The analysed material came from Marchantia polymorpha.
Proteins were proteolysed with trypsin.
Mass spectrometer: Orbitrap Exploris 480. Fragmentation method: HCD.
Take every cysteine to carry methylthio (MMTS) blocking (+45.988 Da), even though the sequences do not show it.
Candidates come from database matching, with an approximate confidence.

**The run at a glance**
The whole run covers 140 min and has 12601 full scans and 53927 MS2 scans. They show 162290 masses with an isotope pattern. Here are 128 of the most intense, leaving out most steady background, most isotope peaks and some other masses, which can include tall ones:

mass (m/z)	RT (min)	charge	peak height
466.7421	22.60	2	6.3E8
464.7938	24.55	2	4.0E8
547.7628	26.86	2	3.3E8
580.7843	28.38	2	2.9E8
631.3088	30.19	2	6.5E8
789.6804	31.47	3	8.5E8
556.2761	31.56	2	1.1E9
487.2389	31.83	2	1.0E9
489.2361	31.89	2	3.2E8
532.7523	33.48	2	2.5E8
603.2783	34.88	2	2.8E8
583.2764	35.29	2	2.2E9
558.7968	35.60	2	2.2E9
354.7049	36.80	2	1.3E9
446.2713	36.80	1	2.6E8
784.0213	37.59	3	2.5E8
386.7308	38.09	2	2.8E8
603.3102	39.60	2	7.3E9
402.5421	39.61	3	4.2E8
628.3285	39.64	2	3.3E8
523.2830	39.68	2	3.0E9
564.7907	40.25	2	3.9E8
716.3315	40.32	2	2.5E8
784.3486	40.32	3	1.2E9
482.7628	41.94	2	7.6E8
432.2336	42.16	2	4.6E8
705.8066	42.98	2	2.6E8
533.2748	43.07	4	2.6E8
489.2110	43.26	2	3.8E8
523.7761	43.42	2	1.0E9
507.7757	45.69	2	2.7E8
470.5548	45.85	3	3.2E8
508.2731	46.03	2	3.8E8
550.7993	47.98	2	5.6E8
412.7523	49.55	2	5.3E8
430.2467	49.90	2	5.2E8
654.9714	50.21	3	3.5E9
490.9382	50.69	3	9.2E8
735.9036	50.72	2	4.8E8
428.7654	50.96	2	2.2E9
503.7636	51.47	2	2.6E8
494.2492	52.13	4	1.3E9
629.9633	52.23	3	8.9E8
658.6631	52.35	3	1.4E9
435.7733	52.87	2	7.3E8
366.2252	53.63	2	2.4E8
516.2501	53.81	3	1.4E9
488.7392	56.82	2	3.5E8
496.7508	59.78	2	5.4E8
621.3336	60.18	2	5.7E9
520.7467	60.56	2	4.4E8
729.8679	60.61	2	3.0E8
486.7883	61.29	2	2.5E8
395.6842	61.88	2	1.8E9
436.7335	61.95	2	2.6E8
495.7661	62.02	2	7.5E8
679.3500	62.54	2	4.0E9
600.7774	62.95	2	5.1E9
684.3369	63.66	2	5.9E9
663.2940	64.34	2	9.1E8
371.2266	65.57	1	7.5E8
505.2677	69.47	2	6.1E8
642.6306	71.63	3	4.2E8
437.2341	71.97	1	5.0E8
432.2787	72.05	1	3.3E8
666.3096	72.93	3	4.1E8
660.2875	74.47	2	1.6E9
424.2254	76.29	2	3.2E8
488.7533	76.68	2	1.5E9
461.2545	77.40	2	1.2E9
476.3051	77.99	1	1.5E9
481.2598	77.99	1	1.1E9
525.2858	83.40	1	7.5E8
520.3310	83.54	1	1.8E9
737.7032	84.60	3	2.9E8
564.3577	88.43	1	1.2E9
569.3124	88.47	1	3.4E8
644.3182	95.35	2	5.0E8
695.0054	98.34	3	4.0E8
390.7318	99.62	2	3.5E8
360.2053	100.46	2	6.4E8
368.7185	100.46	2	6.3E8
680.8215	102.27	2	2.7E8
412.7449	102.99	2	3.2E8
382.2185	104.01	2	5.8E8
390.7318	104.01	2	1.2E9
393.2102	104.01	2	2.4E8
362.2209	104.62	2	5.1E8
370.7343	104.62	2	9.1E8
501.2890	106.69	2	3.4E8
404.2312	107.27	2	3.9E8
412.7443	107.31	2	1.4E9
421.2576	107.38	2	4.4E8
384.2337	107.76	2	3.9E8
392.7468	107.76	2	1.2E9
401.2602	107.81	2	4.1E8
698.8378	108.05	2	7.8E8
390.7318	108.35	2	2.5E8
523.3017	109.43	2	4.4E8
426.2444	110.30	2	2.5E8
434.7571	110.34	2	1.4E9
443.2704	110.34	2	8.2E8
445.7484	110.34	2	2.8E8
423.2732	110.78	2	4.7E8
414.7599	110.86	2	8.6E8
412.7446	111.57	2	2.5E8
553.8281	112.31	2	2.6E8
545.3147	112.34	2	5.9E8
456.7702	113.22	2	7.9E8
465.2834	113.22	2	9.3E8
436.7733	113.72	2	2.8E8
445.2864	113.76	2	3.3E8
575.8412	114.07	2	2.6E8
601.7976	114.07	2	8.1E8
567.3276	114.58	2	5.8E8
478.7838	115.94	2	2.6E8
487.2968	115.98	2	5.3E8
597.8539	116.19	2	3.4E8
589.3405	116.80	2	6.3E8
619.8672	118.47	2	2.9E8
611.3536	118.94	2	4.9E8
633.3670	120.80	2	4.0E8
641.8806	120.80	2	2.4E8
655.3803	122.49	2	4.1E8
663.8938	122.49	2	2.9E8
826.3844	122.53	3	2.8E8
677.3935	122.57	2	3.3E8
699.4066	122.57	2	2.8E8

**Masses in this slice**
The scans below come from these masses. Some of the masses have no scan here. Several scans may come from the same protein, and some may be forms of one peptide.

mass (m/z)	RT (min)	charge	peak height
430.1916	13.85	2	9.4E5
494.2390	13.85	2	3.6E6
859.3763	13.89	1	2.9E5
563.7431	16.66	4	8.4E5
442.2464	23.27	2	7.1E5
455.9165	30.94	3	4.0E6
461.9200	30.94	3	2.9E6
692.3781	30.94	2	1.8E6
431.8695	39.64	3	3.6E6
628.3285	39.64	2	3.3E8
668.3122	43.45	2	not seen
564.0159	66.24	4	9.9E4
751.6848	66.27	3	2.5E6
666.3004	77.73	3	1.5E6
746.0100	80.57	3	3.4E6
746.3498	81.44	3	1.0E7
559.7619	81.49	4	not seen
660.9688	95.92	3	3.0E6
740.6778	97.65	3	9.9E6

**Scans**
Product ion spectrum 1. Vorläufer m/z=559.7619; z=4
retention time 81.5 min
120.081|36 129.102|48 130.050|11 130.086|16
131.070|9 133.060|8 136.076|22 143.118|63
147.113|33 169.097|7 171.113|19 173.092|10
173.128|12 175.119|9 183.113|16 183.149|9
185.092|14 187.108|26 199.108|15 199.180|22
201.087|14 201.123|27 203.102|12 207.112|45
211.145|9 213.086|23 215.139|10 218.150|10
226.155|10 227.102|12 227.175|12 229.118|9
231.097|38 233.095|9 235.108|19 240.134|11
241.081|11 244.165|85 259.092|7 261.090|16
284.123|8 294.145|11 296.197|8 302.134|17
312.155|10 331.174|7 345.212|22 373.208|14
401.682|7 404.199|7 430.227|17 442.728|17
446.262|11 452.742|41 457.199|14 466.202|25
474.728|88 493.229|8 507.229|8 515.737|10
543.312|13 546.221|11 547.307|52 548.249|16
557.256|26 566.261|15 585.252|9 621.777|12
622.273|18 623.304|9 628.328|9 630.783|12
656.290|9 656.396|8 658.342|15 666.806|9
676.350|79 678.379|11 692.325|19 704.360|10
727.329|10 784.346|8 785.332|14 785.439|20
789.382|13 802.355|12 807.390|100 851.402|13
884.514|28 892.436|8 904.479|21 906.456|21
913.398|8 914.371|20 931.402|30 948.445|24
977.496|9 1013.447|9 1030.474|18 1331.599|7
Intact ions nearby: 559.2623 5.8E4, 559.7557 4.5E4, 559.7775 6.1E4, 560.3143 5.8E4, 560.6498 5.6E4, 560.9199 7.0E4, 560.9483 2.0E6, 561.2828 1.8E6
Interpreted peaks:
mz,ion
147.11,y1 +K
244.17,y2 +P
345.21,y3 +T
446.26,y4 +T
547.31,y5 +T
676.35,y6 +E
240.13,b2 +(-17.03)-QK
585.25,b5 +TED
656.29,b6 +A
785.33,b7 +E
914.37,b8 +E
1013.45,b9 +V
507.23,b9++
622.27,b11++ +TE
129.10,y1-H2O
130.09,y1-NH3
226.16,y2-H2O
658.34,y6-H2O
227.10,b4-NH3++
284.12,b5-H2O++
557.26,a5
302.13,internal TEA
ID: (-17.03)-QKTEDAEEVTEAVM(+15.99)ETTTPK
P(correct): 90%
Protein: Uncharacterized protein (AXG93_4486s1110, A0A176W938)

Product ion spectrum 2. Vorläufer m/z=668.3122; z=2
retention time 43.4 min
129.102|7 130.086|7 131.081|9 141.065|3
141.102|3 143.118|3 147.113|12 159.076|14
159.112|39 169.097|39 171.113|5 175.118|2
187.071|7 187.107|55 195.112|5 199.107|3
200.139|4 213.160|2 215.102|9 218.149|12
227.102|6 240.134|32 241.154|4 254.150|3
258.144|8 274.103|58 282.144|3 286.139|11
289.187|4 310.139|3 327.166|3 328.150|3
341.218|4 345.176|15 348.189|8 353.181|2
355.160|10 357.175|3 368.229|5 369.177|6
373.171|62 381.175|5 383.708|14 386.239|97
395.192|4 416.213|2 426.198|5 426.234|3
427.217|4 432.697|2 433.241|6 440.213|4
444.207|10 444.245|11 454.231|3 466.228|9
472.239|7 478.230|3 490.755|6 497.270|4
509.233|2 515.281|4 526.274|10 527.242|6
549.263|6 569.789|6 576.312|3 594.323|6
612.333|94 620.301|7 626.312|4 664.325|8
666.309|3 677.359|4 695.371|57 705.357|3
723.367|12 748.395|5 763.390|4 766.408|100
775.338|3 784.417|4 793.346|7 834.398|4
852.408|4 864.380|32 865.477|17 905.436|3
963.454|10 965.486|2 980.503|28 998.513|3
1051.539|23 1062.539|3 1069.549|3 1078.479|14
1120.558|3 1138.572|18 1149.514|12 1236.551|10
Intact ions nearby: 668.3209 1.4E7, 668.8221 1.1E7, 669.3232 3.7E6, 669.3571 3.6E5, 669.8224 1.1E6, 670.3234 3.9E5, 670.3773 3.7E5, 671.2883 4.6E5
Interpreted peaks:
mz,ion
147.11,y1 +K
218.15,y2 +A
289.19,y3 +A
386.24,y4 +P
515.28,y5 +E
612.33,y6 +P
793.35,y7 +T(+79.97)
864.38,y8 +A
432.70,y8++
963.45,y9 +V
1078.48,y10 +D
1149.51,y11 +A
1236.55,y12 +S
187.11,b2 +VS
258.14,b3 +A
373.17,b4 +D
472.24,b5 +V
129.10,y1-H2O
130.09,y1-NH3
200.14,y2-H2O
368.23,y4-H2O
497.27,y5-H2O
594.32,y6-H2O
695.37,y7-H3PO4
775.34,y7-H2O
348.19,y7-H3PO4++
766.41,y8-H3PO4
383.71,y8-H3PO4++
865.48,y9-H3PO4
433.24,y9-H3PO4++
980.50,y10-H3PO4
490.76,y10-H3PO4++
1051.54,y11-H3PO4
526.27,y11-H3PO4++
1138.57,y12-H3PO4
569.79,y12-H3PO4++
169.10,b2-H2O
240.13,b3-H2O
355.16,b4-H2O
454.23,b5-H2O
626.31,b7-H3PO4
723.37,b8-H3PO4
852.41,b9-H3PO4
159.11,a2
345.18,a4
444.25,a5
131.08,internal SA-CO
141.07,internal SA-H2O
143.12,internal VA-CO
159.08,internal SA
171.11,internal VA
187.07,internal AD
199.11,internal PE-CO
215.10,internal DV
227.10,internal PE
274.10,internal SAD
286.14,internal ADV
357.18,internal ADVA
369.18,internal EPAA
395.19,internal PEPA
466.23,internal PEPAA
ID: VSADVAT(+79.97)PEPAAK
P(correct): 99%
Protein: Uncharacterized protein (AXG93_4486s1110, A0A176W938)

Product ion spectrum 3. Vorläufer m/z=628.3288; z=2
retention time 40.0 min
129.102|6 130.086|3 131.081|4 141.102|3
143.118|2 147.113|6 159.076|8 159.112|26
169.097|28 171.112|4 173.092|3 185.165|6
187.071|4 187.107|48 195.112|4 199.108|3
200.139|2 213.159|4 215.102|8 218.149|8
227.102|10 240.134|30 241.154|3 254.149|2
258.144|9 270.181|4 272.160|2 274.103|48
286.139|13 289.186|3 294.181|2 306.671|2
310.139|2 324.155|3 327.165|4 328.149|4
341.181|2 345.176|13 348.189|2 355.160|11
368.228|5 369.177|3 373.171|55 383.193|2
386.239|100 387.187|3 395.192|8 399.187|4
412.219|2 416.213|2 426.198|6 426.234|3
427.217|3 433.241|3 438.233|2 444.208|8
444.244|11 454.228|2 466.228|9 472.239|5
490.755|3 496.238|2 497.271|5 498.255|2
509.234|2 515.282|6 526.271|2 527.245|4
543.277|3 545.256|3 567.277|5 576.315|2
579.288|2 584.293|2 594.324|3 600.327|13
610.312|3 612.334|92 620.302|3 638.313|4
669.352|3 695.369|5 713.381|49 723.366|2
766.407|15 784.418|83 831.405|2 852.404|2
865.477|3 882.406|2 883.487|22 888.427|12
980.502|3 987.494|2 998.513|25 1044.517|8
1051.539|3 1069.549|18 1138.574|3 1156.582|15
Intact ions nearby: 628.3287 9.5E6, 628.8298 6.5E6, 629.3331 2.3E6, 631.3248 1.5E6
Compared with scan 2, this peptide measures about 79.97 Da lighter. The peaks in common include that scan's b4, b5, y1, y2, y3, y4, y5 and y6. Moved by the same mass: scan 2's y7 to 713.38, y8 to 784.42, y9 to 883.49, y10 to 998.51, y11 to 1069.55.
Interpreted peaks:
mz,ion
147.11,y1 +K
218.15,y2 +A
289.19,y3 +A
386.24,y4 +P
515.28,y5 +E
612.33,y6 +P
306.67,y6++
713.38,y7 +T
784.42,y8 +A
883.49,y9 +V
998.51,y10 +D
1069.55,y11 +A
1156.58,y12 +S
187.11,b2 +VS
258.14,b3 +A
373.17,b4 +D
472.24,b5 +V
543.28,b6 +A
129.10,y1-H2O
130.09,y1-NH3
200.14,y2-H2O
272.16,y3-NH3
368.23,y4-H2O
497.27,y5-H2O
498.26,y5-NH3
594.32,y6-H2O
695.37,y7-H2O
348.19,y7-H2O++
766.41,y8-H2O
865.48,y9-H2O
433.24,y9-H2O++
980.50,y10-H2O
490.76,y10-H2O++
1051.54,y11-H2O
526.27,y11-H2O++
1138.57,y12-H2O
169.10,b2-H2O
240.13,b3-H2O
355.16,b4-H2O
454.23,b5-H2O
723.37,b8-H2O
852.40,b9-H2O
159.11,a2
345.18,a4
444.24,a5
131.08,internal SA-CO
143.12,internal VA-CO
159.08,internal SA
171.11,internal VA
173.09,internal AT
187.07,internal AD
199.11,internal TP
215.10,internal DV
227.10,internal PE
274.10,internal SAD
286.14,internal ADV
310.14,internal TPE-H2O
324.16,internal PEP
328.15,internal TPE
369.18,internal EPAA
387.19,internal DVAT
395.19,internal PEPA
399.19,internal ATPE
466.23,internal PEPAA
ID: VSADVATPEPAAK
P(correct): 99%
Protein: Uncharacterized protein (AXG93_4486s1110, A0A176W938)

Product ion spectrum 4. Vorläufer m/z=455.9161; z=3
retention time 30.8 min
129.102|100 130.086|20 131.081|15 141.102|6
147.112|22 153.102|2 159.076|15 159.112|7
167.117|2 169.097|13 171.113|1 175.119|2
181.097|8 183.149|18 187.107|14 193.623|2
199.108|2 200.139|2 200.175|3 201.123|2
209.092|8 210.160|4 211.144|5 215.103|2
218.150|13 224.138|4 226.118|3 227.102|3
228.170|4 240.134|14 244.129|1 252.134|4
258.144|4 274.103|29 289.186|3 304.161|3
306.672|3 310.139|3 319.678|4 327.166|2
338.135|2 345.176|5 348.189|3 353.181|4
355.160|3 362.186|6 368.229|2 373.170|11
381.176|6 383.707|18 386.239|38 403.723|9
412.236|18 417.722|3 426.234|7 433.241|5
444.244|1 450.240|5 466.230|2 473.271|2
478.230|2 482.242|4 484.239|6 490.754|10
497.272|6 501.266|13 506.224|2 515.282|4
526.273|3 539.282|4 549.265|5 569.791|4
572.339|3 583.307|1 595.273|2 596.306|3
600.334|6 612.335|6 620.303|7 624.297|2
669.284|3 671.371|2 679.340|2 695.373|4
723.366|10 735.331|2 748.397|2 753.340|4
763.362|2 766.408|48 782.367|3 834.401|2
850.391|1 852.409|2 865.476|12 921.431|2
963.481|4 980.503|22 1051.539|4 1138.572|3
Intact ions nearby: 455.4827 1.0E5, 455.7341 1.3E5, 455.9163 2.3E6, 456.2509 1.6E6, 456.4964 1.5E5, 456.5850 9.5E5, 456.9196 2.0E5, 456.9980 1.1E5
Relative to scan 3, the neutral mass is about 110.08 Da heavier. Shared peaks include that scan's y1, y2, y3, y5, y6 and y6++.
Interpreted peaks:
mz,ion
147.11,y1 +K
218.15,y2 +A
289.19,y3 +A
515.28,y5 +EP
258.14,y5++
612.34,y6 +P
306.67,y6++
695.37,y7 +T(-18.01)
348.19,y7++
766.41,y8 +A
383.71,y8++
865.48,y9 +V
433.24,y9++
1051.54,y11 +AD
526.27,y11++
1138.57,y12 +S
569.79,y12++
228.17,b2 +KV
386.24,b4 +SA
193.62,b4++
501.27,b5 +D
600.33,b6 +V
671.37,b7 +A
426.23,b9++ +T(-18.01)P
980.50,b10 +E
490.75,b10++
539.28,b11++ +P
129.10,y1-H2O
130.09,y1-NH3
200.14,y2-H2O
201.12,y2-NH3
497.27,y5-H2O
748.40,y8-H2O
210.16,b2-H2O
211.14,b2-NH3
368.23,b4-H2O
484.24,b5-NH3
583.31,b6-NH3
417.72,b9-NH3++
963.48,b10-NH3
482.24,b10-NH3++
200.18,a2
473.27,a5
572.34,a6
450.24,precursor-NH3+++
131.08,internal SA-CO
141.10,internal PA-CO
153.10,internal T(-18.01)P-CO
159.08,internal SA
159.11,internal VS-CO
169.10,internal PA
171.11,internal VA
181.10,internal T(-18.01)P
187.11,internal VS
199.11,internal PE-CO
209.09,internal PE-H2O
215.10,internal DV
227.10,internal PE
240.13,internal PAA
252.13,internal AT(-18.01)P
274.10,internal SAD
310.14,internal T(-18.01)PE
373.17,internal VSAD
381.18,internal AT(-18.01)PE
466.23,internal PEPAA
ID: KVSADVAT(-18.01)PEPAAK
P(correct): 90%
Protein: Uncharacterized protein (AXG93_4486s1110, A0A176W938)

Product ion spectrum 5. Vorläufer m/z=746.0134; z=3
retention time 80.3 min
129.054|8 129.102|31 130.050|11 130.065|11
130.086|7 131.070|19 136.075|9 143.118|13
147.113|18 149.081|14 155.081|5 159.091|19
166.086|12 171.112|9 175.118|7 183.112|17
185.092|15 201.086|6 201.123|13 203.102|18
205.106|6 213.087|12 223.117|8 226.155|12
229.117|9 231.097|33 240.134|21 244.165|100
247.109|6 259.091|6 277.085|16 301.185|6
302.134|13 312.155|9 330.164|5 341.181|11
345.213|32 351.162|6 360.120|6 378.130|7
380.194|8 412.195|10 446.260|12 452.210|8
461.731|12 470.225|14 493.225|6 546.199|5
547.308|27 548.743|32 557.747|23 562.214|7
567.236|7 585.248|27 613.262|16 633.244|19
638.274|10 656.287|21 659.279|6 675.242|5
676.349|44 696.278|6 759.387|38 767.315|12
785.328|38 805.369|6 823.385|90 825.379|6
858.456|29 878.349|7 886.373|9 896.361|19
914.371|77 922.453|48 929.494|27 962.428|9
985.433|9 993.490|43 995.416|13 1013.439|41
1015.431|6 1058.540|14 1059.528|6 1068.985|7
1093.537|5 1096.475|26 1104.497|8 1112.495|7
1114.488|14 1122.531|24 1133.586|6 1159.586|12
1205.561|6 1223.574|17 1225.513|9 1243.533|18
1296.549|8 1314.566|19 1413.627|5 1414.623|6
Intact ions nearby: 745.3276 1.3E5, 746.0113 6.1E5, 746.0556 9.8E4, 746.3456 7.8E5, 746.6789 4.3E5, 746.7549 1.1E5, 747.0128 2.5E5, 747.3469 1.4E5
The same neutral mass as scan 1, at another charge. The peaks in common include scan 1's b8, b9, y1, y2, y3, y4, y5 and y6.
Interpreted peaks:
mz,ion
147.11,y1 +K
244.17,y2 +P
345.21,y3 +T
446.26,y4 +T
547.31,y5 +T
676.35,y6 +E
823.39,y7 +M(+15.99)
412.20,y7++
922.45,y8 +V
461.73,y8++
993.49,y9 +A
1122.53,y10 +E
1223.57,y11 +T
240.13,b2 +(-17.03)-QK
341.18,b3 +T
470.23,b4 +E
585.25,b5 +D
656.29,b6 +A
785.33,b7 +E
914.37,b8 +E
1013.44,b9 +V
1114.49,b10 +T
557.75,b10++
1243.53,b11 +E
1314.57,b12 +A
1413.63,b13 +V
129.10,y1-H2O
130.09,y1-NH3
226.16,y2-H2O
330.16,y6-NH3++
759.39,y7-CH4SO
805.37,y7-H2O
380.19,y7-CH4SO++
858.46,y8-CH4SO
929.49,y9-CH4SO
1058.54,y10-CH4SO
1159.59,y11-CH4SO
1205.56,y11-H2O
452.21,b4-H2O
567.24,b5-H2O
638.27,b6-H2O
767.32,b7-H2O
896.36,b8-H2O
1096.48,b10-H2O
548.74,b10-H2O++
1225.51,b11-H2O
613.26,b11-H2O++
1296.55,b12-H2O
886.37,a8
143.12,internal AV-CO
171.11,internal AV
183.11,internal VT-H2O
185.09,internal TT-H2O
201.09,internal AE
201.12,internal VT
203.10,internal TT
213.09,internal TE-H2O
229.12,internal EV
231.10,internal TE
247.11,internal VM(+15.99)
259.09,internal EE
277.09,internal M(+15.99)E
302.13,internal TEA
360.12,internal M(+15.99)ET-H2O
378.13,internal M(+15.99)ET
1414.62,b13 13C
ID: (-17.03)-QKTEDAEEVTEAVM(+15.99)ETTTPK
P(correct): 90%
Protein: Uncharacterized protein (AXG93_4486s1110, A0A176W938)

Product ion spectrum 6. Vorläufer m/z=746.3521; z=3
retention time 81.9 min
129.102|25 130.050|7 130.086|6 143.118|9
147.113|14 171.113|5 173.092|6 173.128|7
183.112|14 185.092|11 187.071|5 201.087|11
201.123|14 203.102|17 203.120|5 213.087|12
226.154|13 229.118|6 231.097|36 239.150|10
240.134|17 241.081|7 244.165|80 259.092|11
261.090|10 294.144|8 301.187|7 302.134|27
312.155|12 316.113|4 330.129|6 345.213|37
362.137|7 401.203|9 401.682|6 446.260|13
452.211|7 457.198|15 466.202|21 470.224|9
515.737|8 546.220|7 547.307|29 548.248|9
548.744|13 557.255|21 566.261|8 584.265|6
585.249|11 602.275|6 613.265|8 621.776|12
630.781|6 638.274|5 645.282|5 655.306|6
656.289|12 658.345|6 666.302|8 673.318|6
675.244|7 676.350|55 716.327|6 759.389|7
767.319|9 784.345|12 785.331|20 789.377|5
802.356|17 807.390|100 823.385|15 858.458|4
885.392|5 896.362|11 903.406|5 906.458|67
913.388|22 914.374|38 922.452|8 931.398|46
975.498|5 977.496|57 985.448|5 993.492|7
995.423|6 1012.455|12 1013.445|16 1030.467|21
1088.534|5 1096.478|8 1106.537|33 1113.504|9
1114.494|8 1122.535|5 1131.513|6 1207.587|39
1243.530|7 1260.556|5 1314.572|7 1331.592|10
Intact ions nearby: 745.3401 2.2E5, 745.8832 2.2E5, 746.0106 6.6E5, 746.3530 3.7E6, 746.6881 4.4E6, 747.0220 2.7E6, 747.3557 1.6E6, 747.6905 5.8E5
Against scan 1, this peptide measures about 1.02 Da heavier. Recurring here: that scan's y1, y2, y3, y4, y5 and y6.
Interpreted peaks:
mz,ion
147.11,y1 +K
244.17,y2 +P
345.21,y3 +T
446.26,y4 +T
547.31,y5 +T
676.35,y6 +E
807.39,y7 +M
906.46,y8 +V
977.50,y9 +A
1106.54,y10 +E
1207.59,y11 +T
602.28,b5
673.32,b6 +A
802.36,b7 +E
401.68,b7++
931.40,b8 +E
466.20,b8++
1030.47,b9 +V
515.74,b9++
1131.51,b10 +T
566.26,b10++
1260.56,b11 +E
630.78,b11++
1331.59,b12 +A
666.30,b12++
129.10,y1-H2O
130.09,y1-NH3
226.15,y2-H2O
658.35,y6-H2O
789.38,y7-H2O
1088.53,y10-H2O
239.15,b2-H2O
240.13,b2-NH3
470.22,b4-NH3
584.27,b5-H2O
585.25,b5-NH3
655.31,b6-H2O
656.29,b6-NH3
784.35,b7-H2O
785.33,b7-NH3
913.39,b8-H2O
914.37,b8-NH3
457.20,b8-H2O++
1012.46,b9-H2O
1013.45,b9-NH3
1113.50,b10-H2O
1114.49,b10-NH3
557.26,b10-H2O++
1243.53,b11-NH3
621.78,b11-H2O++
1314.57,b12-NH3
903.41,a8
143.12,internal AV-CO
171.11,internal AV
173.09,internal AE-CO
173.13,internal VT-CO
183.11,internal VT-H2O
185.09,internal TT-H2O
187.07,internal DA
201.09,internal AE
201.12,internal VT
203.10,internal TT
213.09,internal TE-H2O
229.12,internal EV
231.10,internal TE
241.08,internal EE-H2O
259.09,internal EE
261.09,internal ME
302.13,internal TEA
316.11,internal EDA
330.13,internal AEE
362.14,internal MET
401.20,internal VTEA
ID: QKTEDAEEVTEAVMETTTPK
P(correct): 99%
Protein: Uncharacterized protein (AXG93_4486s1110, A0A176W938)

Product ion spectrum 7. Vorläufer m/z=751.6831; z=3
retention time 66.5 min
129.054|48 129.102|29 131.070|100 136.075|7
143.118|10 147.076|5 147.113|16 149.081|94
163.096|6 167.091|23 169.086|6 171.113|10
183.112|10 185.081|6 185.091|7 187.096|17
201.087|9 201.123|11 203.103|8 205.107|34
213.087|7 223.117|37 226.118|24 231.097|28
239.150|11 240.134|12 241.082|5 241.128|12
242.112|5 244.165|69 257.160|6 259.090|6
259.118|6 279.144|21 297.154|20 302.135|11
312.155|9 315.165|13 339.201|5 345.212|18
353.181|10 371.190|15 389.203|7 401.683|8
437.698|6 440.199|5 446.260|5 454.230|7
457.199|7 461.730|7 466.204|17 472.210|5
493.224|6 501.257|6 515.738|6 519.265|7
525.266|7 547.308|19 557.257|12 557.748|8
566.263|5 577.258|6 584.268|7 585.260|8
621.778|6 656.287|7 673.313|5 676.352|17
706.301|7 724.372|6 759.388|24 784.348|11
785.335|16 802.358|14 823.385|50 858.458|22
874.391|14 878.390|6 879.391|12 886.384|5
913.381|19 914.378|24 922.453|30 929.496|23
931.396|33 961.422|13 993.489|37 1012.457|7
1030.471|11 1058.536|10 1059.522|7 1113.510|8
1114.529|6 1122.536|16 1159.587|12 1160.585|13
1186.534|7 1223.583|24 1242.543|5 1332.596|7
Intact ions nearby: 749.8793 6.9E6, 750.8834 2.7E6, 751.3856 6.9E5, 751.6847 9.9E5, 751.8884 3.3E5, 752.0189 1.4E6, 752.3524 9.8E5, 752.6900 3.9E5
Compared with scan 6, the neutral mass is about 15.99 Da heavier. The peaks in common include that scan's b9++, b10++, y1, y2, y3, y4, y5 and y6. Moved by the same mass: that scan's y7 to 823.39, y8 to 922.45, y9 to 993.49, y10 to 1122.54, y11 to 1223.58.
Interpreted peaks:
mz,ion
147.11,y1 +K
244.17,y2 +P
345.21,y3 +T
446.26,y4 +T
547.31,y5 +T
676.35,y6 +E
823.39,y7 +M(+15.99)
922.45,y8 +V
461.73,y8++
993.49,y9 +A
1122.54,y10 +E
1223.58,y11 +T
257.16,b2 +QK
673.31,b6
802.36,b7 +E
401.68,b7++
931.40,b8 +E
466.20,b8++
1030.47,b9 +V
515.74,b9++
566.26,b10++ +T
129.10,y1-H2O
759.39,y7-CH4SO
858.46,y8-CH4SO
929.50,y9-CH4SO
1058.54,y10-CH4SO
1159.59,y11-CH4SO
239.15,b2-H2O
240.13,b2-NH3
584.27,b5-H2O
656.29,b6-NH3
784.35,b7-H2O
785.34,b7-NH3
913.38,b8-H2O
914.38,b8-NH3
457.20,b8-H2O++
1012.46,b9-H2O
1113.51,b10-H2O
557.26,b10-H2O++
557.75,b10-NH3++
1242.54,b11-H2O
621.78,b11-H2O++
302.14,internal TEA
1160.59,y11-CH4SO 13C
ID: QKTEDAEEVTEAVM(+15.99)ETTTPK
P(correct): 99%
Protein: Uncharacterized protein (AXG93_4486s1110, A0A176W938)

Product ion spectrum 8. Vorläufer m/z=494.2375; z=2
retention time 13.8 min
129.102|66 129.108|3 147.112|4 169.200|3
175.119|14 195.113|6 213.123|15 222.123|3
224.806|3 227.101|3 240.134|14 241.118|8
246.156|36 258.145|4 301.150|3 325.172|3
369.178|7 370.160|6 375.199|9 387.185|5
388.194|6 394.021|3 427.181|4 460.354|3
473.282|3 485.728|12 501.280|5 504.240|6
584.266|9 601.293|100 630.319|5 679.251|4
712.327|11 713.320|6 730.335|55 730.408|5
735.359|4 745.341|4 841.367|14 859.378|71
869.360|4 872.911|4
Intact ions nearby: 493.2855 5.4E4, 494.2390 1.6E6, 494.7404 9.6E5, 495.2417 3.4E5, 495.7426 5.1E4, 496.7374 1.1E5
Interpreted peaks:
mz,ion
175.12,y1 +R
246.16,y2 +A
375.20,y3 +E
504.24,y4 +E
601.29,y5 +P
301.15,y5++
730.34,y6 +E
859.38,y7 +E
258.15,b2 +KE
387.19,b3 +E
584.27,y5-NH3
712.33,y6-H2O
841.37,y7-H2O
240.13,b2-H2O
241.12,b2-NH3
369.18,b3-H2O
370.16,b3-NH3
485.73,precursor-NH3++
227.10,internal EP
427.18,internal PEEA
ID: KEEPEEAR
P(correct): 99%
Protein: Uncharacterized protein (AXG93_4486s1110, A0A176W938)

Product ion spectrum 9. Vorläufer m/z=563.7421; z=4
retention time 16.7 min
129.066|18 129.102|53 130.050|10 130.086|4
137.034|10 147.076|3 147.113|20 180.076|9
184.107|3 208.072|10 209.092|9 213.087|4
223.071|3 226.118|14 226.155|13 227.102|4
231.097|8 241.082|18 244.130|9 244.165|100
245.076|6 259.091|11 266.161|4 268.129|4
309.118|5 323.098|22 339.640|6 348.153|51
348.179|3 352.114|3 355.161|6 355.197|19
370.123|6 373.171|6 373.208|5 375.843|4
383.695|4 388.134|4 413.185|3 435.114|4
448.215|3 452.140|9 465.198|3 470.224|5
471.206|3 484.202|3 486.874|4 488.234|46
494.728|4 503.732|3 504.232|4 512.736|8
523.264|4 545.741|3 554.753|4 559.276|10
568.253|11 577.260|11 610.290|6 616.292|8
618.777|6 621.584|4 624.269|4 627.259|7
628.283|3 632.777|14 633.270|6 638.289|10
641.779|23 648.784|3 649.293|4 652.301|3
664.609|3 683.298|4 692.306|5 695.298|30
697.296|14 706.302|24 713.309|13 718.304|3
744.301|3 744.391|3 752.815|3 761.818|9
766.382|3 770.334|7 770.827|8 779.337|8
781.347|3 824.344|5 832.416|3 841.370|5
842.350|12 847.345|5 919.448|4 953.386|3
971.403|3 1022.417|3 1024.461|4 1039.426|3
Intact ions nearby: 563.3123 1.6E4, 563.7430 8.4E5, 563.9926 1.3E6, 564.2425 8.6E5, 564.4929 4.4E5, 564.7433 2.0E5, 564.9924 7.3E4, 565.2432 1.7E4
Interpreted peaks:
mz,ion
147.11,y1 +K
244.17,y2 +P
373.21,y3 +E
488.23,y4 +D
559.28,y5 +A
616.29,y6 +G
841.37,y8 +E(-18.01)N
244.13,b2 +DK
373.17,b3 +E
638.29,b5 +QH
766.38,b6 +K
383.70,b6++
448.22,b7++ +E
1024.46,b8 +E
512.74,b8++
577.26,b9++ +E
641.78,b10++ +E
706.30,b11++ +E
471.21,b11+++
761.82,b12++ +E(-18.01)
847.35,b14++ +NG
627.26,b16+++ +AD
129.10,y1-H2O
130.09,y1-NH3
226.16,y2-H2O
355.20,y3-H2O
470.22,y4-H2O
713.31,y7-NH3
824.34,y8-NH3
953.39,y9-NH3
226.12,b2-H2O
227.10,b2-NH3
355.16,b3-H2O
484.20,b4-NH3
503.73,b8-H2O++
568.25,b9-H2O++
632.78,b10-H2O++
633.27,b10-NH3++
697.30,b11-H2O++
752.82,b12-H2O++
610.29,a5
129.07,internal GA
213.09,internal EE(-18.01)-CO
223.07,internal EE(-18.01)-H2O
231.10,internal EE-CO
241.08,internal EE(-18.01)
245.08,internal DE
259.09,internal EE
266.16,internal HK
352.11,internal EEE(-18.01)-H2O
370.12,internal EEE(-18.01)
388.13,internal EEE
523.26,internal KEQH
504.23,b8-H2O++ 13C
ID: DKEQHKEEEEEE(-18.01)NGADEPK
P(correct): 40%
Close rivals: DKEQHKEEEEE(-18.01)ENGADEPK (confidence 20%); DKEQHKEEE(-18.01)EEENGADEPK (confidence 15%); DKEQHKEEEE(-18.01)EENGADEPK (confidence 10%)
The fragments leave the site open.
Protein: Uncharacterized protein (AXG93_4486s1110, A0A176W938), if the peptide is right

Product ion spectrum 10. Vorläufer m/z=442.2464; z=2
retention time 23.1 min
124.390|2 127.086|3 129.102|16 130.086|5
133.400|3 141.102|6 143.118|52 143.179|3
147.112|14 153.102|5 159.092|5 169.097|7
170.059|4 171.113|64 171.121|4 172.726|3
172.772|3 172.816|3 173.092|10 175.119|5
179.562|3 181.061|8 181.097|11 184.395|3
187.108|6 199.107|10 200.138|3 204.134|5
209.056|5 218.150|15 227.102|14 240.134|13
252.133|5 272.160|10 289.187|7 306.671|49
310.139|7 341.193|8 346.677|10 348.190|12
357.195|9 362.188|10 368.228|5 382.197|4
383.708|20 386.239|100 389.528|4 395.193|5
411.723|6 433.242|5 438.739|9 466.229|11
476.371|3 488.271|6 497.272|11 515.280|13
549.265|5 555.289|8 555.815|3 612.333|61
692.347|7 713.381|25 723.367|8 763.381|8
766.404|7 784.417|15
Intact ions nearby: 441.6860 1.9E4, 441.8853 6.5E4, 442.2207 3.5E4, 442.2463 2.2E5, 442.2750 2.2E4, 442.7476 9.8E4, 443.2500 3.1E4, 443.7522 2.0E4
Compared with scan 3, the neutral mass is about 372.16 Da lighter. Shared peaks include that scan's y2, y3, y4, y5, y6, y6++, y7 and y8. Moved by the same mass: scan 3's b6 to 171.11 (b2 here).
Interpreted peaks:
mz,ion
147.11,y1 +K
218.15,y2 +A
289.19,y3 +A
386.24,y4 +P
515.28,y5 +E
612.33,y6 +P
306.67,y6++
713.38,y7 +T
357.20,y7++
784.42,y8 +A
171.11,b2 +VA
272.16,b3 +T
129.10,y1-H2O
130.09,y1-NH3
200.14,y2-H2O
368.23,y4-H2O
497.27,y5-H2O
348.19,y7-H2O++
766.40,y8-H2O
383.71,y8-H2O++
153.10,b2-H2O
143.12,a2
433.24,precursor-H2O++
141.10,internal PA-CO
169.10,internal PA
173.09,internal AT
181.10,internal TP-H2O
199.11,internal TP
227.10,internal PE
240.13,internal PAA
395.19,internal PEPA
466.23,internal PEPAA
ID: VATPEPAAK
P(correct): 99%
Protein: Uncharacterized protein (AXG93_4486s1110, A0A176W938)

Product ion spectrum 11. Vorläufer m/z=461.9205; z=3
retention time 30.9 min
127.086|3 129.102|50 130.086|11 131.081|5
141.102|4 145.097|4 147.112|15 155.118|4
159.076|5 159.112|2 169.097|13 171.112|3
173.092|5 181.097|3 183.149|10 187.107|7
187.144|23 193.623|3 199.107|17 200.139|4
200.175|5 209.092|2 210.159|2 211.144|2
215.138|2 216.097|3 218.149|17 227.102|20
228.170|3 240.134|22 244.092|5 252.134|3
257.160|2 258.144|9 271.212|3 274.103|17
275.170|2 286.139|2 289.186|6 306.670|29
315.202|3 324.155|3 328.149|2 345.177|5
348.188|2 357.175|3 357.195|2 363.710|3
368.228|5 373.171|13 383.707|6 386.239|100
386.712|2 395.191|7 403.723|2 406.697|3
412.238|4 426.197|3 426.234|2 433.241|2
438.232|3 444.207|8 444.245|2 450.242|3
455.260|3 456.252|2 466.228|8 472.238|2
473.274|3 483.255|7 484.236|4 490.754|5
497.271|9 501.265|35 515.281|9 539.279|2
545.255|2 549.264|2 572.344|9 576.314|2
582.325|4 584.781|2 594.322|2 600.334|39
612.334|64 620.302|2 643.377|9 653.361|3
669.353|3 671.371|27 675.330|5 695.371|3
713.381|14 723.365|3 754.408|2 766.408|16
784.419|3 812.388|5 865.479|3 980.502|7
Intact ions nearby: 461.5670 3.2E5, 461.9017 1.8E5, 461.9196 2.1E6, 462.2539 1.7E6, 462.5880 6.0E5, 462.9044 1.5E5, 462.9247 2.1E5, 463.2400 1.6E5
Compared with scan 4, this peptide measures about 18.01 Da heavier. Shared peaks include scan 4's b7, y1, y2, y3, y5, y5++, y6 and y6++. Shifted by that mass, divided by the ion's charge: scan 4's y7 to 713.38, y7++ to 357.20, y8 to 784.42.
Interpreted peaks:
mz,ion
147.11,y1 +K
218.15,y2 +A
289.19,y3 +A
145.10,y3++
515.28,y5 +EP
258.14,y5++
612.33,y6 +P
306.67,y6++
713.38,y7 +T
357.20,y7++
784.42,y8 +A
228.17,b2 +KV
315.20,b3 +S
386.24,b4 +A
193.62,b4++
501.27,b5 +D
600.33,b6 +V
671.37,b7 +A
386.71,b8++ +T
129.10,y1-H2O
130.09,y1-NH3
200.14,y2-H2O
497.27,y5-H2O
594.32,y6-H2O
695.37,y7-H2O
348.19,y7-H2O++
766.41,y8-H2O
383.71,y8-H2O++
865.48,y9-H2O
433.24,y9-H2O++
210.16,b2-H2O
211.14,b2-NH3
368.23,b4-H2O
483.26,b5-H2O
484.24,b5-NH3
582.33,b6-H2O
653.36,b7-H2O
754.41,b8-H2O
426.23,b9-H2O++
980.50,b10-H2O
490.75,b10-H2O++
539.28,b11-H2O++
200.18,a2
473.27,a5
643.38,a7
131.08,internal SA-CO
141.10,internal PA-CO
159.08,internal SA
159.11,internal VS-CO
169.10,internal PA
171.11,internal VA
173.09,internal AT
181.10,internal TP-H2O
187.11,internal VS
199.11,internal TP
209.09,internal PE-H2O
227.10,internal PE
240.13,internal PAA
274.10,internal SAD
286.14,internal ADV
324.16,internal PEP
328.15,internal TPE
357.18,internal ADVA
373.17,internal VSAD
395.19,internal PEPA
466.23,internal PEPAA
ID: KVSADVATPEPAAK
P(correct): 99%
Protein: Uncharacterized protein (AXG93_4486s1110, A0A176W938)

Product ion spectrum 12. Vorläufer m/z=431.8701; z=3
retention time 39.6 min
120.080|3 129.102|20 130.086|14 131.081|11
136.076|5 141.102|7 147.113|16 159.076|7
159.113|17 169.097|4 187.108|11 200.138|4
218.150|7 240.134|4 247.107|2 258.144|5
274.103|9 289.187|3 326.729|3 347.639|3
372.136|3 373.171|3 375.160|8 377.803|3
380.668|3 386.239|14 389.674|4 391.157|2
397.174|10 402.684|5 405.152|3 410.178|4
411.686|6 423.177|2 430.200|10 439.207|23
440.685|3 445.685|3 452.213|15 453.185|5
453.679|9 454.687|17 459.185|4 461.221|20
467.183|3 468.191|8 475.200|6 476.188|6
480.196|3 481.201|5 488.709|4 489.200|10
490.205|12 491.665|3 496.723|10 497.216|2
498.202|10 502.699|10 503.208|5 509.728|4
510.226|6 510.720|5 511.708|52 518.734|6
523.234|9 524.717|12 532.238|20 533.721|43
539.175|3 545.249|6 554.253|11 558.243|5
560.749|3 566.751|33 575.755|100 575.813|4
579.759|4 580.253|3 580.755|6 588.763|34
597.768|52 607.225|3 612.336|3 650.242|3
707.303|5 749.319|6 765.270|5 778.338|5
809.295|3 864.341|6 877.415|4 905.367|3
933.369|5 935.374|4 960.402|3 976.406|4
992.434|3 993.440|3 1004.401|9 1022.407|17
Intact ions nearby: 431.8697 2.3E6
Against scan 3, this peptide measures about 37.95 Da heavier. The peaks in common include scan 3's b2, b3, b4, y1, y2, y3 and y4.
Interpreted peaks:
mz,ion
147.11,y1 +K
218.15,y2 +A
289.19,y3 +A
386.24,y4 +P
411.69,y8++
461.22,y9++ +V
518.73,y10++ +D
554.25,y11++ +A
597.77,y12++ +S
187.11,b2 +VS
258.14,b3 +A
373.17,b4 +D
129.10,y1-H2O
130.09,y1-NH3
200.14,y2-H2O
402.68,y8-H2O++
452.21,y9-H2O++
509.73,y10-H2O++
545.25,y11-H2O++
588.76,y12-H2O++
169.10,b2-H2O
240.13,b3-H2O
159.11,a2
274.10,internal SAD
ID: VSADVATPEPAAK plus a calcium ion in place of two protons (+37.947 Da), site not determined
P(correct): 90%
Protein: Uncharacterized protein (AXG93_4486s1110, A0A176W938)

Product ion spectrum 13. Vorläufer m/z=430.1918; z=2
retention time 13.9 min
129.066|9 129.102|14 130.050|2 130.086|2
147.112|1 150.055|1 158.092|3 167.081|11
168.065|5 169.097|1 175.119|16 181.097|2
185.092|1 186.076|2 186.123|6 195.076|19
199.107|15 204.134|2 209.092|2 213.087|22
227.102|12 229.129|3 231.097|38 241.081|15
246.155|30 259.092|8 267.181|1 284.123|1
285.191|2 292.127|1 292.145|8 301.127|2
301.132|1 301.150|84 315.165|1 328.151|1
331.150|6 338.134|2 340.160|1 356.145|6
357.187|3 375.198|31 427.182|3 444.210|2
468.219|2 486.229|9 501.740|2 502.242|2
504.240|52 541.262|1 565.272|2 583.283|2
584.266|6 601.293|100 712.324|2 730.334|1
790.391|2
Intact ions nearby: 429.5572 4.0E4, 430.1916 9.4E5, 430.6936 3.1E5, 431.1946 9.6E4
Relative to scan 8, the neutral mass is about 128.09 Da lighter. Recurring here: scan 8's y1, y2, y3, y4, y5, y5++ and y6. Shifted by that mass: scan 8's b3 to 259.09 (b2 here).
Interpreted peaks:
mz,ion
175.12,y1 +R
246.16,y2 +A
375.20,y3 +E
504.24,y4 +E
601.29,y5 +P
301.15,y5++
730.33,y6 +E
259.09,b2 +EE
356.15,b3 +P
158.09,y1-NH3
229.13,y2-NH3
357.19,y3-H2O
486.23,y4-H2O
583.28,y5-H2O
584.27,y5-NH3
292.15,y5-H2O++
712.32,y6-H2O
241.08,b2-H2O
338.13,b3-H2O
231.10,a2
328.15,a3
199.11,internal EP-CO
209.09,internal EP-H2O
227.10,internal EP
427.18,internal PEEA
ID: EEPEEAR
P(correct): 99%
Protein: Uncharacterized protein (AXG93_4486s1110, A0A176W938)

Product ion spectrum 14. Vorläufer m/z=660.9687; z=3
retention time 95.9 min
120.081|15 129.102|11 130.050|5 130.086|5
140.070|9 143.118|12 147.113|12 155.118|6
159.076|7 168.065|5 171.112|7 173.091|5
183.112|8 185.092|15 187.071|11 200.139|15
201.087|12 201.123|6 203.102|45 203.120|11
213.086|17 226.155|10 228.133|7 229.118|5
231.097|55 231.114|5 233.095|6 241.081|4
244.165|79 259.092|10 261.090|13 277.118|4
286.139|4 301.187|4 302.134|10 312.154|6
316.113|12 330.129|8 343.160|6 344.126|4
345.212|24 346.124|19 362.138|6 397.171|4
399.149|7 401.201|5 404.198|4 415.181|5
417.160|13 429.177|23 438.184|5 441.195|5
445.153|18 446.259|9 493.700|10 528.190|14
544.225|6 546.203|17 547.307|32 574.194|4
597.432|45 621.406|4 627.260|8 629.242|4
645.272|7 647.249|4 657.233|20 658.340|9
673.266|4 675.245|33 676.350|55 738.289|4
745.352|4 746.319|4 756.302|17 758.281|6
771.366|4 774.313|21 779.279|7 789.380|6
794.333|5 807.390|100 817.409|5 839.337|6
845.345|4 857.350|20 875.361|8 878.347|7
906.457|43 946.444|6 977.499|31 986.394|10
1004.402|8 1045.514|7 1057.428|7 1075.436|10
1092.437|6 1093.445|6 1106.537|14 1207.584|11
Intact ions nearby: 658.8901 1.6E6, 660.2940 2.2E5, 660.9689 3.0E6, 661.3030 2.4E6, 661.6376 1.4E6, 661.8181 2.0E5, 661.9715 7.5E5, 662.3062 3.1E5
Relative to scan 6, this peptide measures about 256.15 Da lighter. The peaks in common include scan 6's y4, y5, y6, y7, y8, y9, y10 and y11. Moved by the same mass: scan 6's b5 to 346.12 (b3 here), b6 to 417.16 (b4 here), b7 to 546.20 (b5 here), b8 to 675.25 (b6 here), b9 to 774.31 (b7 here).
Interpreted peaks:
mz,ion
147.11,y1 +K
244.17,y2 +P
345.21,y3 +T
446.26,y4 +T
547.31,y5 +T
676.35,y6 +E
807.39,y7 +M
404.20,y7++
906.46,y8 +V
977.50,y9 +A
1106.54,y10 +E
1207.58,y11 +T
231.10,b2 +TE
346.12,b3 +D
417.16,b4 +A
546.20,b5 +E
675.25,b6 +E
774.31,b7 +V
875.36,b8 +T
1004.40,b9 +E
1075.44,b10 +A
129.10,y1-H2O
130.09,y1-NH3
226.16,y2-H2O
658.34,y6-H2O
789.38,y7-H2O
213.09,b2-H2O
399.15,b4-H2O
528.19,b5-H2O
657.23,b6-H2O
756.30,b7-H2O
857.35,b8-H2O
986.39,b9-H2O
1057.43,b10-H2O
203.10,a2
647.25,a6
746.32,a7
143.12,internal AV-CO
159.08,internal DA-CO
171.11,internal AV
173.09,internal AE-CO
183.11,internal VT-H2O
187.07,internal DA
201.09,internal AE
201.12,internal VT
203.12,internal VM-CO
229.12,internal EV
231.11,internal VM
233.10,internal ME-CO
241.08,internal EE-H2O
259.09,internal EE
261.09,internal ME
302.13,internal TEA
316.11,internal EDA
330.13,internal AEE
344.13,internal MET-H2O
362.14,internal MET
401.20,internal VTEA
445.15,internal EDAE
ID: TEDAEEVTEAVMETTTPK
P(correct): 99%
Protein: Uncharacterized protein (AXG93_4486s1110, A0A176W938)

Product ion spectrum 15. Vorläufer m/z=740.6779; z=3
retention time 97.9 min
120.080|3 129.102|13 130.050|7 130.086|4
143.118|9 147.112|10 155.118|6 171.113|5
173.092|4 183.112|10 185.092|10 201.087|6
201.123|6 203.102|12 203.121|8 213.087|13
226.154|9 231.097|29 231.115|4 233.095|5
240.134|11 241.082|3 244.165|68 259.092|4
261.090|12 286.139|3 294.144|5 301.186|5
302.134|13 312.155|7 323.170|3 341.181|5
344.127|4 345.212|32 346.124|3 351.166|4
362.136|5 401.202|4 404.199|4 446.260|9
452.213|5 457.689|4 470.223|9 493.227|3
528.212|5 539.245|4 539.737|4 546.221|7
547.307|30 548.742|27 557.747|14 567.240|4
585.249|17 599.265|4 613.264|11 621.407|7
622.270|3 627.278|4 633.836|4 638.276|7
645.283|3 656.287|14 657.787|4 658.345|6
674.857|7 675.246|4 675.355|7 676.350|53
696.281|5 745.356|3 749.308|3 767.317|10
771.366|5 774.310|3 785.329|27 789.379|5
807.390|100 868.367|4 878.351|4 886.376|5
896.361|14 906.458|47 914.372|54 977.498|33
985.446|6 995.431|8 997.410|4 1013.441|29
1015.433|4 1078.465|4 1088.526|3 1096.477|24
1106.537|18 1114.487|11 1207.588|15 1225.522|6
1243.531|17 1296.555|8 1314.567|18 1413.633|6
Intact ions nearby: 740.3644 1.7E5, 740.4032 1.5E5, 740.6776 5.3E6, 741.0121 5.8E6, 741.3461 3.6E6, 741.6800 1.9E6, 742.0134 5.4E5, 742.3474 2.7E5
Against scan 5, this peptide measures about 16.01 Da lighter. The peaks in common include that scan's b12, b13, y1, y2, y3, y4, y5 and y6. Shifted by that mass, divided by the ion's charge: that scan's y7 to 807.39, y7++ to 404.20, y8 to 906.46, y9 to 977.50, y10 to 1106.54.
Interpreted peaks:
mz,ion
147.11,y1 +K
244.17,y2 +P
345.21,y3 +T
446.26,y4 +T
547.31,y5 +T
676.35,y6 +E
807.39,y7 +M
404.20,y7++
906.46,y8 +V
977.50,y9 +A
1106.54,y10 +E
1207.59,y11 +T
240.13,b2 +(-17.03)-QK
341.18,b3 +T
470.22,b4 +E
585.25,b5 +D
656.29,b6 +A
785.33,b7 +E
914.37,b8 +E
457.69,b8++
1013.44,b9 +V
1114.49,b10 +T
557.75,b10++
1243.53,b11 +E
622.27,b11++
1314.57,b12 +A
657.79,b12++
1413.63,b13 +V
129.10,y1-H2O
130.09,y1-NH3
226.15,y2-H2O
658.35,y6-H2O
789.38,y7-H2O
1088.53,y10-H2O
323.17,b3-H2O
452.21,b4-H2O
567.24,b5-H2O
638.28,b6-H2O
767.32,b7-H2O
896.36,b8-H2O
995.43,b9-H2O
1096.48,b10-H2O
548.74,b10-H2O++
1225.52,b11-H2O
613.26,b11-H2O++
1296.56,b12-H2O
886.38,a8
985.45,a9
143.12,internal AV-CO
171.11,internal AV
173.09,internal AE-CO
183.11,internal VT-H2O
185.09,internal TT-H2O
201.09,internal AE
201.12,internal VT
203.10,internal TT
203.12,internal VM-CO
213.09,internal TE-H2O
231.10,internal TE
231.12,internal VM
233.10,internal ME-CO
241.08,internal EE-H2O
259.09,internal EE
261.09,internal ME
302.13,internal TEA
344.13,internal MET-H2O
346.12,internal TED
362.14,internal MET
401.20,internal VTEA
ID: (-17.03)-QKTEDAEEVTEAVMETTTPK
P(correct): 99%
Protein: Uncharacterized protein (AXG93_4486s1110, A0A176W938)

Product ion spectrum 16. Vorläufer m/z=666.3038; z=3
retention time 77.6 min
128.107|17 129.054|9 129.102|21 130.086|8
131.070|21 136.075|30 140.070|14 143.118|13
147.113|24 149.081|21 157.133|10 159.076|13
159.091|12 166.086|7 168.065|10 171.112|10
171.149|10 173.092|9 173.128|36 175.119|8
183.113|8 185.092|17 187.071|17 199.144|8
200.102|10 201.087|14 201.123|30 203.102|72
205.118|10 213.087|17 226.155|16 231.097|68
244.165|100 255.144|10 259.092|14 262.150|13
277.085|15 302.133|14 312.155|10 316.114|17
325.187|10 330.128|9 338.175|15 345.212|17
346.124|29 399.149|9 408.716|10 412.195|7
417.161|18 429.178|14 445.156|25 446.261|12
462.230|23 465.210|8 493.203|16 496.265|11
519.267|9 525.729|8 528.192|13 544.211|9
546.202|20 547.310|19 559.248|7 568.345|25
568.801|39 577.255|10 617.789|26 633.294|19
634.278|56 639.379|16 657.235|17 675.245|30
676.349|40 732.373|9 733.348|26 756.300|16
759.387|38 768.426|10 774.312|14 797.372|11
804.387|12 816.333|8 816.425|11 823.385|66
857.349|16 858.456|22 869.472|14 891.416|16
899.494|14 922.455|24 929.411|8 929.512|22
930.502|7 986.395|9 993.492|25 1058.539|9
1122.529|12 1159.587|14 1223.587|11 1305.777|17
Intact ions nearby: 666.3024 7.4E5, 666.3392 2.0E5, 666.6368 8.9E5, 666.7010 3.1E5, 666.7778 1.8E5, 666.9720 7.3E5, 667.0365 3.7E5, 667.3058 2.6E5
Relative to scan 14, the neutral mass is about 16.01 Da heavier. Recurring here: that scan's b6, b7, y1, y2, y3, y4, y5 and y6. Shifted by that mass, divided by the ion's charge: scan 14's y7 to 823.39, y7++ to 412.20, y8 to 922.46, y9 to 993.49, y10 to 1122.53.
Interpreted peaks:
mz,ion
147.11,y1 +K
244.17,y2 +P
345.21,y3 +T
446.26,y4 +T
547.31,y5 +T
676.35,y6 +E
823.39,y7 +M(+15.99)
412.20,y7++
922.46,y8 +V
993.49,y9 +A
1122.53,y10 +E
1223.59,y11 +T
231.10,b2 +TE
346.12,b3 +D
417.16,b4 +A
546.20,b5 +E
675.25,b6 +E
774.31,b7 +V
129.10,y1-H2O
130.09,y1-NH3
226.16,y2-H2O
759.39,y7-CH4SO
858.46,y8-CH4SO
1058.54,y10-CH4SO
1159.59,y11-CH4SO
213.09,b2-H2O
399.15,b4-H2O
528.19,b5-H2O
657.24,b6-H2O
756.30,b7-H2O
857.35,b8-H2O
986.40,b9-H2O
203.10,a2
302.13,internal TEA
316.11,internal EDA
330.13,internal AEE
445.16,internal EDAE
ID: TEDAEEVTEAVM(+15.99)ETTTPK
P(correct): 90%
Protein: Uncharacterized protein (AXG93_4486s1110, A0A176W938)
Looks chimeric with: VTPEEHPILLTEAPLNPK (3+), giving b2 201.12, y5 568.35, y6 639.38, y7 768.43, y8 869.47, y12 1305.78

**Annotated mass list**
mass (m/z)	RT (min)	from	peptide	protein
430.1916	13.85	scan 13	EEPEEAR	Uncharacterized protein (A0A176W938)
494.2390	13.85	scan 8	KEEPEEAR	Uncharacterized protein (A0A176W938)
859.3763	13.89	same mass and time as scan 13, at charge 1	EEPEEAR	Uncharacterized protein (A0A176W938)
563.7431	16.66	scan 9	DKEQHKEEEEEE(-18.01)NGADEPK (only a guess)	Uncharacterized protein (A0A176W938), if the peptide is right
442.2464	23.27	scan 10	VATPEPAAK	Uncharacterized protein (A0A176W938)
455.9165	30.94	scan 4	KVSADVAT(-18.01)PEPAAK	Uncharacterized protein (A0A176W938)
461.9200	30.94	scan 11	KVSADVATPEPAAK	Uncharacterized protein (A0A176W938)
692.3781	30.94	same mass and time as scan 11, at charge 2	KVSADVATPEPAAK	Uncharacterized protein (A0A176W938)
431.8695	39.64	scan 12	VSADVATPEPAAK with a calcium ion in place of two protons (+37.947 Da) (unlocalised)	Uncharacterized protein (A0A176W938)
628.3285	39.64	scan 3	VSADVATPEPAAK	Uncharacterized protein (A0A176W938)
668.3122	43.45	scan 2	VSADVAT(+79.97)PEPAAK	Uncharacterized protein (A0A176W938)
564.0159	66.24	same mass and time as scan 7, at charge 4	QKTEDAEEVTEAVM(+15.99)ETTTPK	Uncharacterized protein (A0A176W938)
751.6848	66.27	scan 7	QKTEDAEEVTEAVM(+15.99)ETTTPK	Uncharacterized protein (A0A176W938)
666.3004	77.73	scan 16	TEDAEEVTEAVM(+15.99)ETTTPK	Uncharacterized protein (A0A176W938)
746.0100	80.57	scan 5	(-17.03)-QKTEDAEEVTEAVM(+15.99)ETTTPK	Uncharacterized protein (A0A176W938)
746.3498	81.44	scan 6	QKTEDAEEVTEAVMETTTPK	Uncharacterized protein (A0A176W938)
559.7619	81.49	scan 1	(-17.03)-QKTEDAEEVTEAVM(+15.99)ETTTPK	Uncharacterized protein (A0A176W938)
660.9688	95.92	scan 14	TEDAEEVTEAVMETTTPK	Uncharacterized protein (A0A176W938)
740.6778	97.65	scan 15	(-17.03)-QKTEDAEEVTEAVMETTTPK	Uncharacterized protein (A0A176W938)

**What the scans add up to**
- Scans 1, 2, 3, 4, 5, 6, 7, 8, 10, 11, 12, 13, 14, 15 and 16: 7 peptides of Uncharacterized protein (AXG93_4486s1110, A0A176W938). These scans cover residues 421-428, 434-447 and 451-470 of its 557 residues. Scan 9 may belong here too.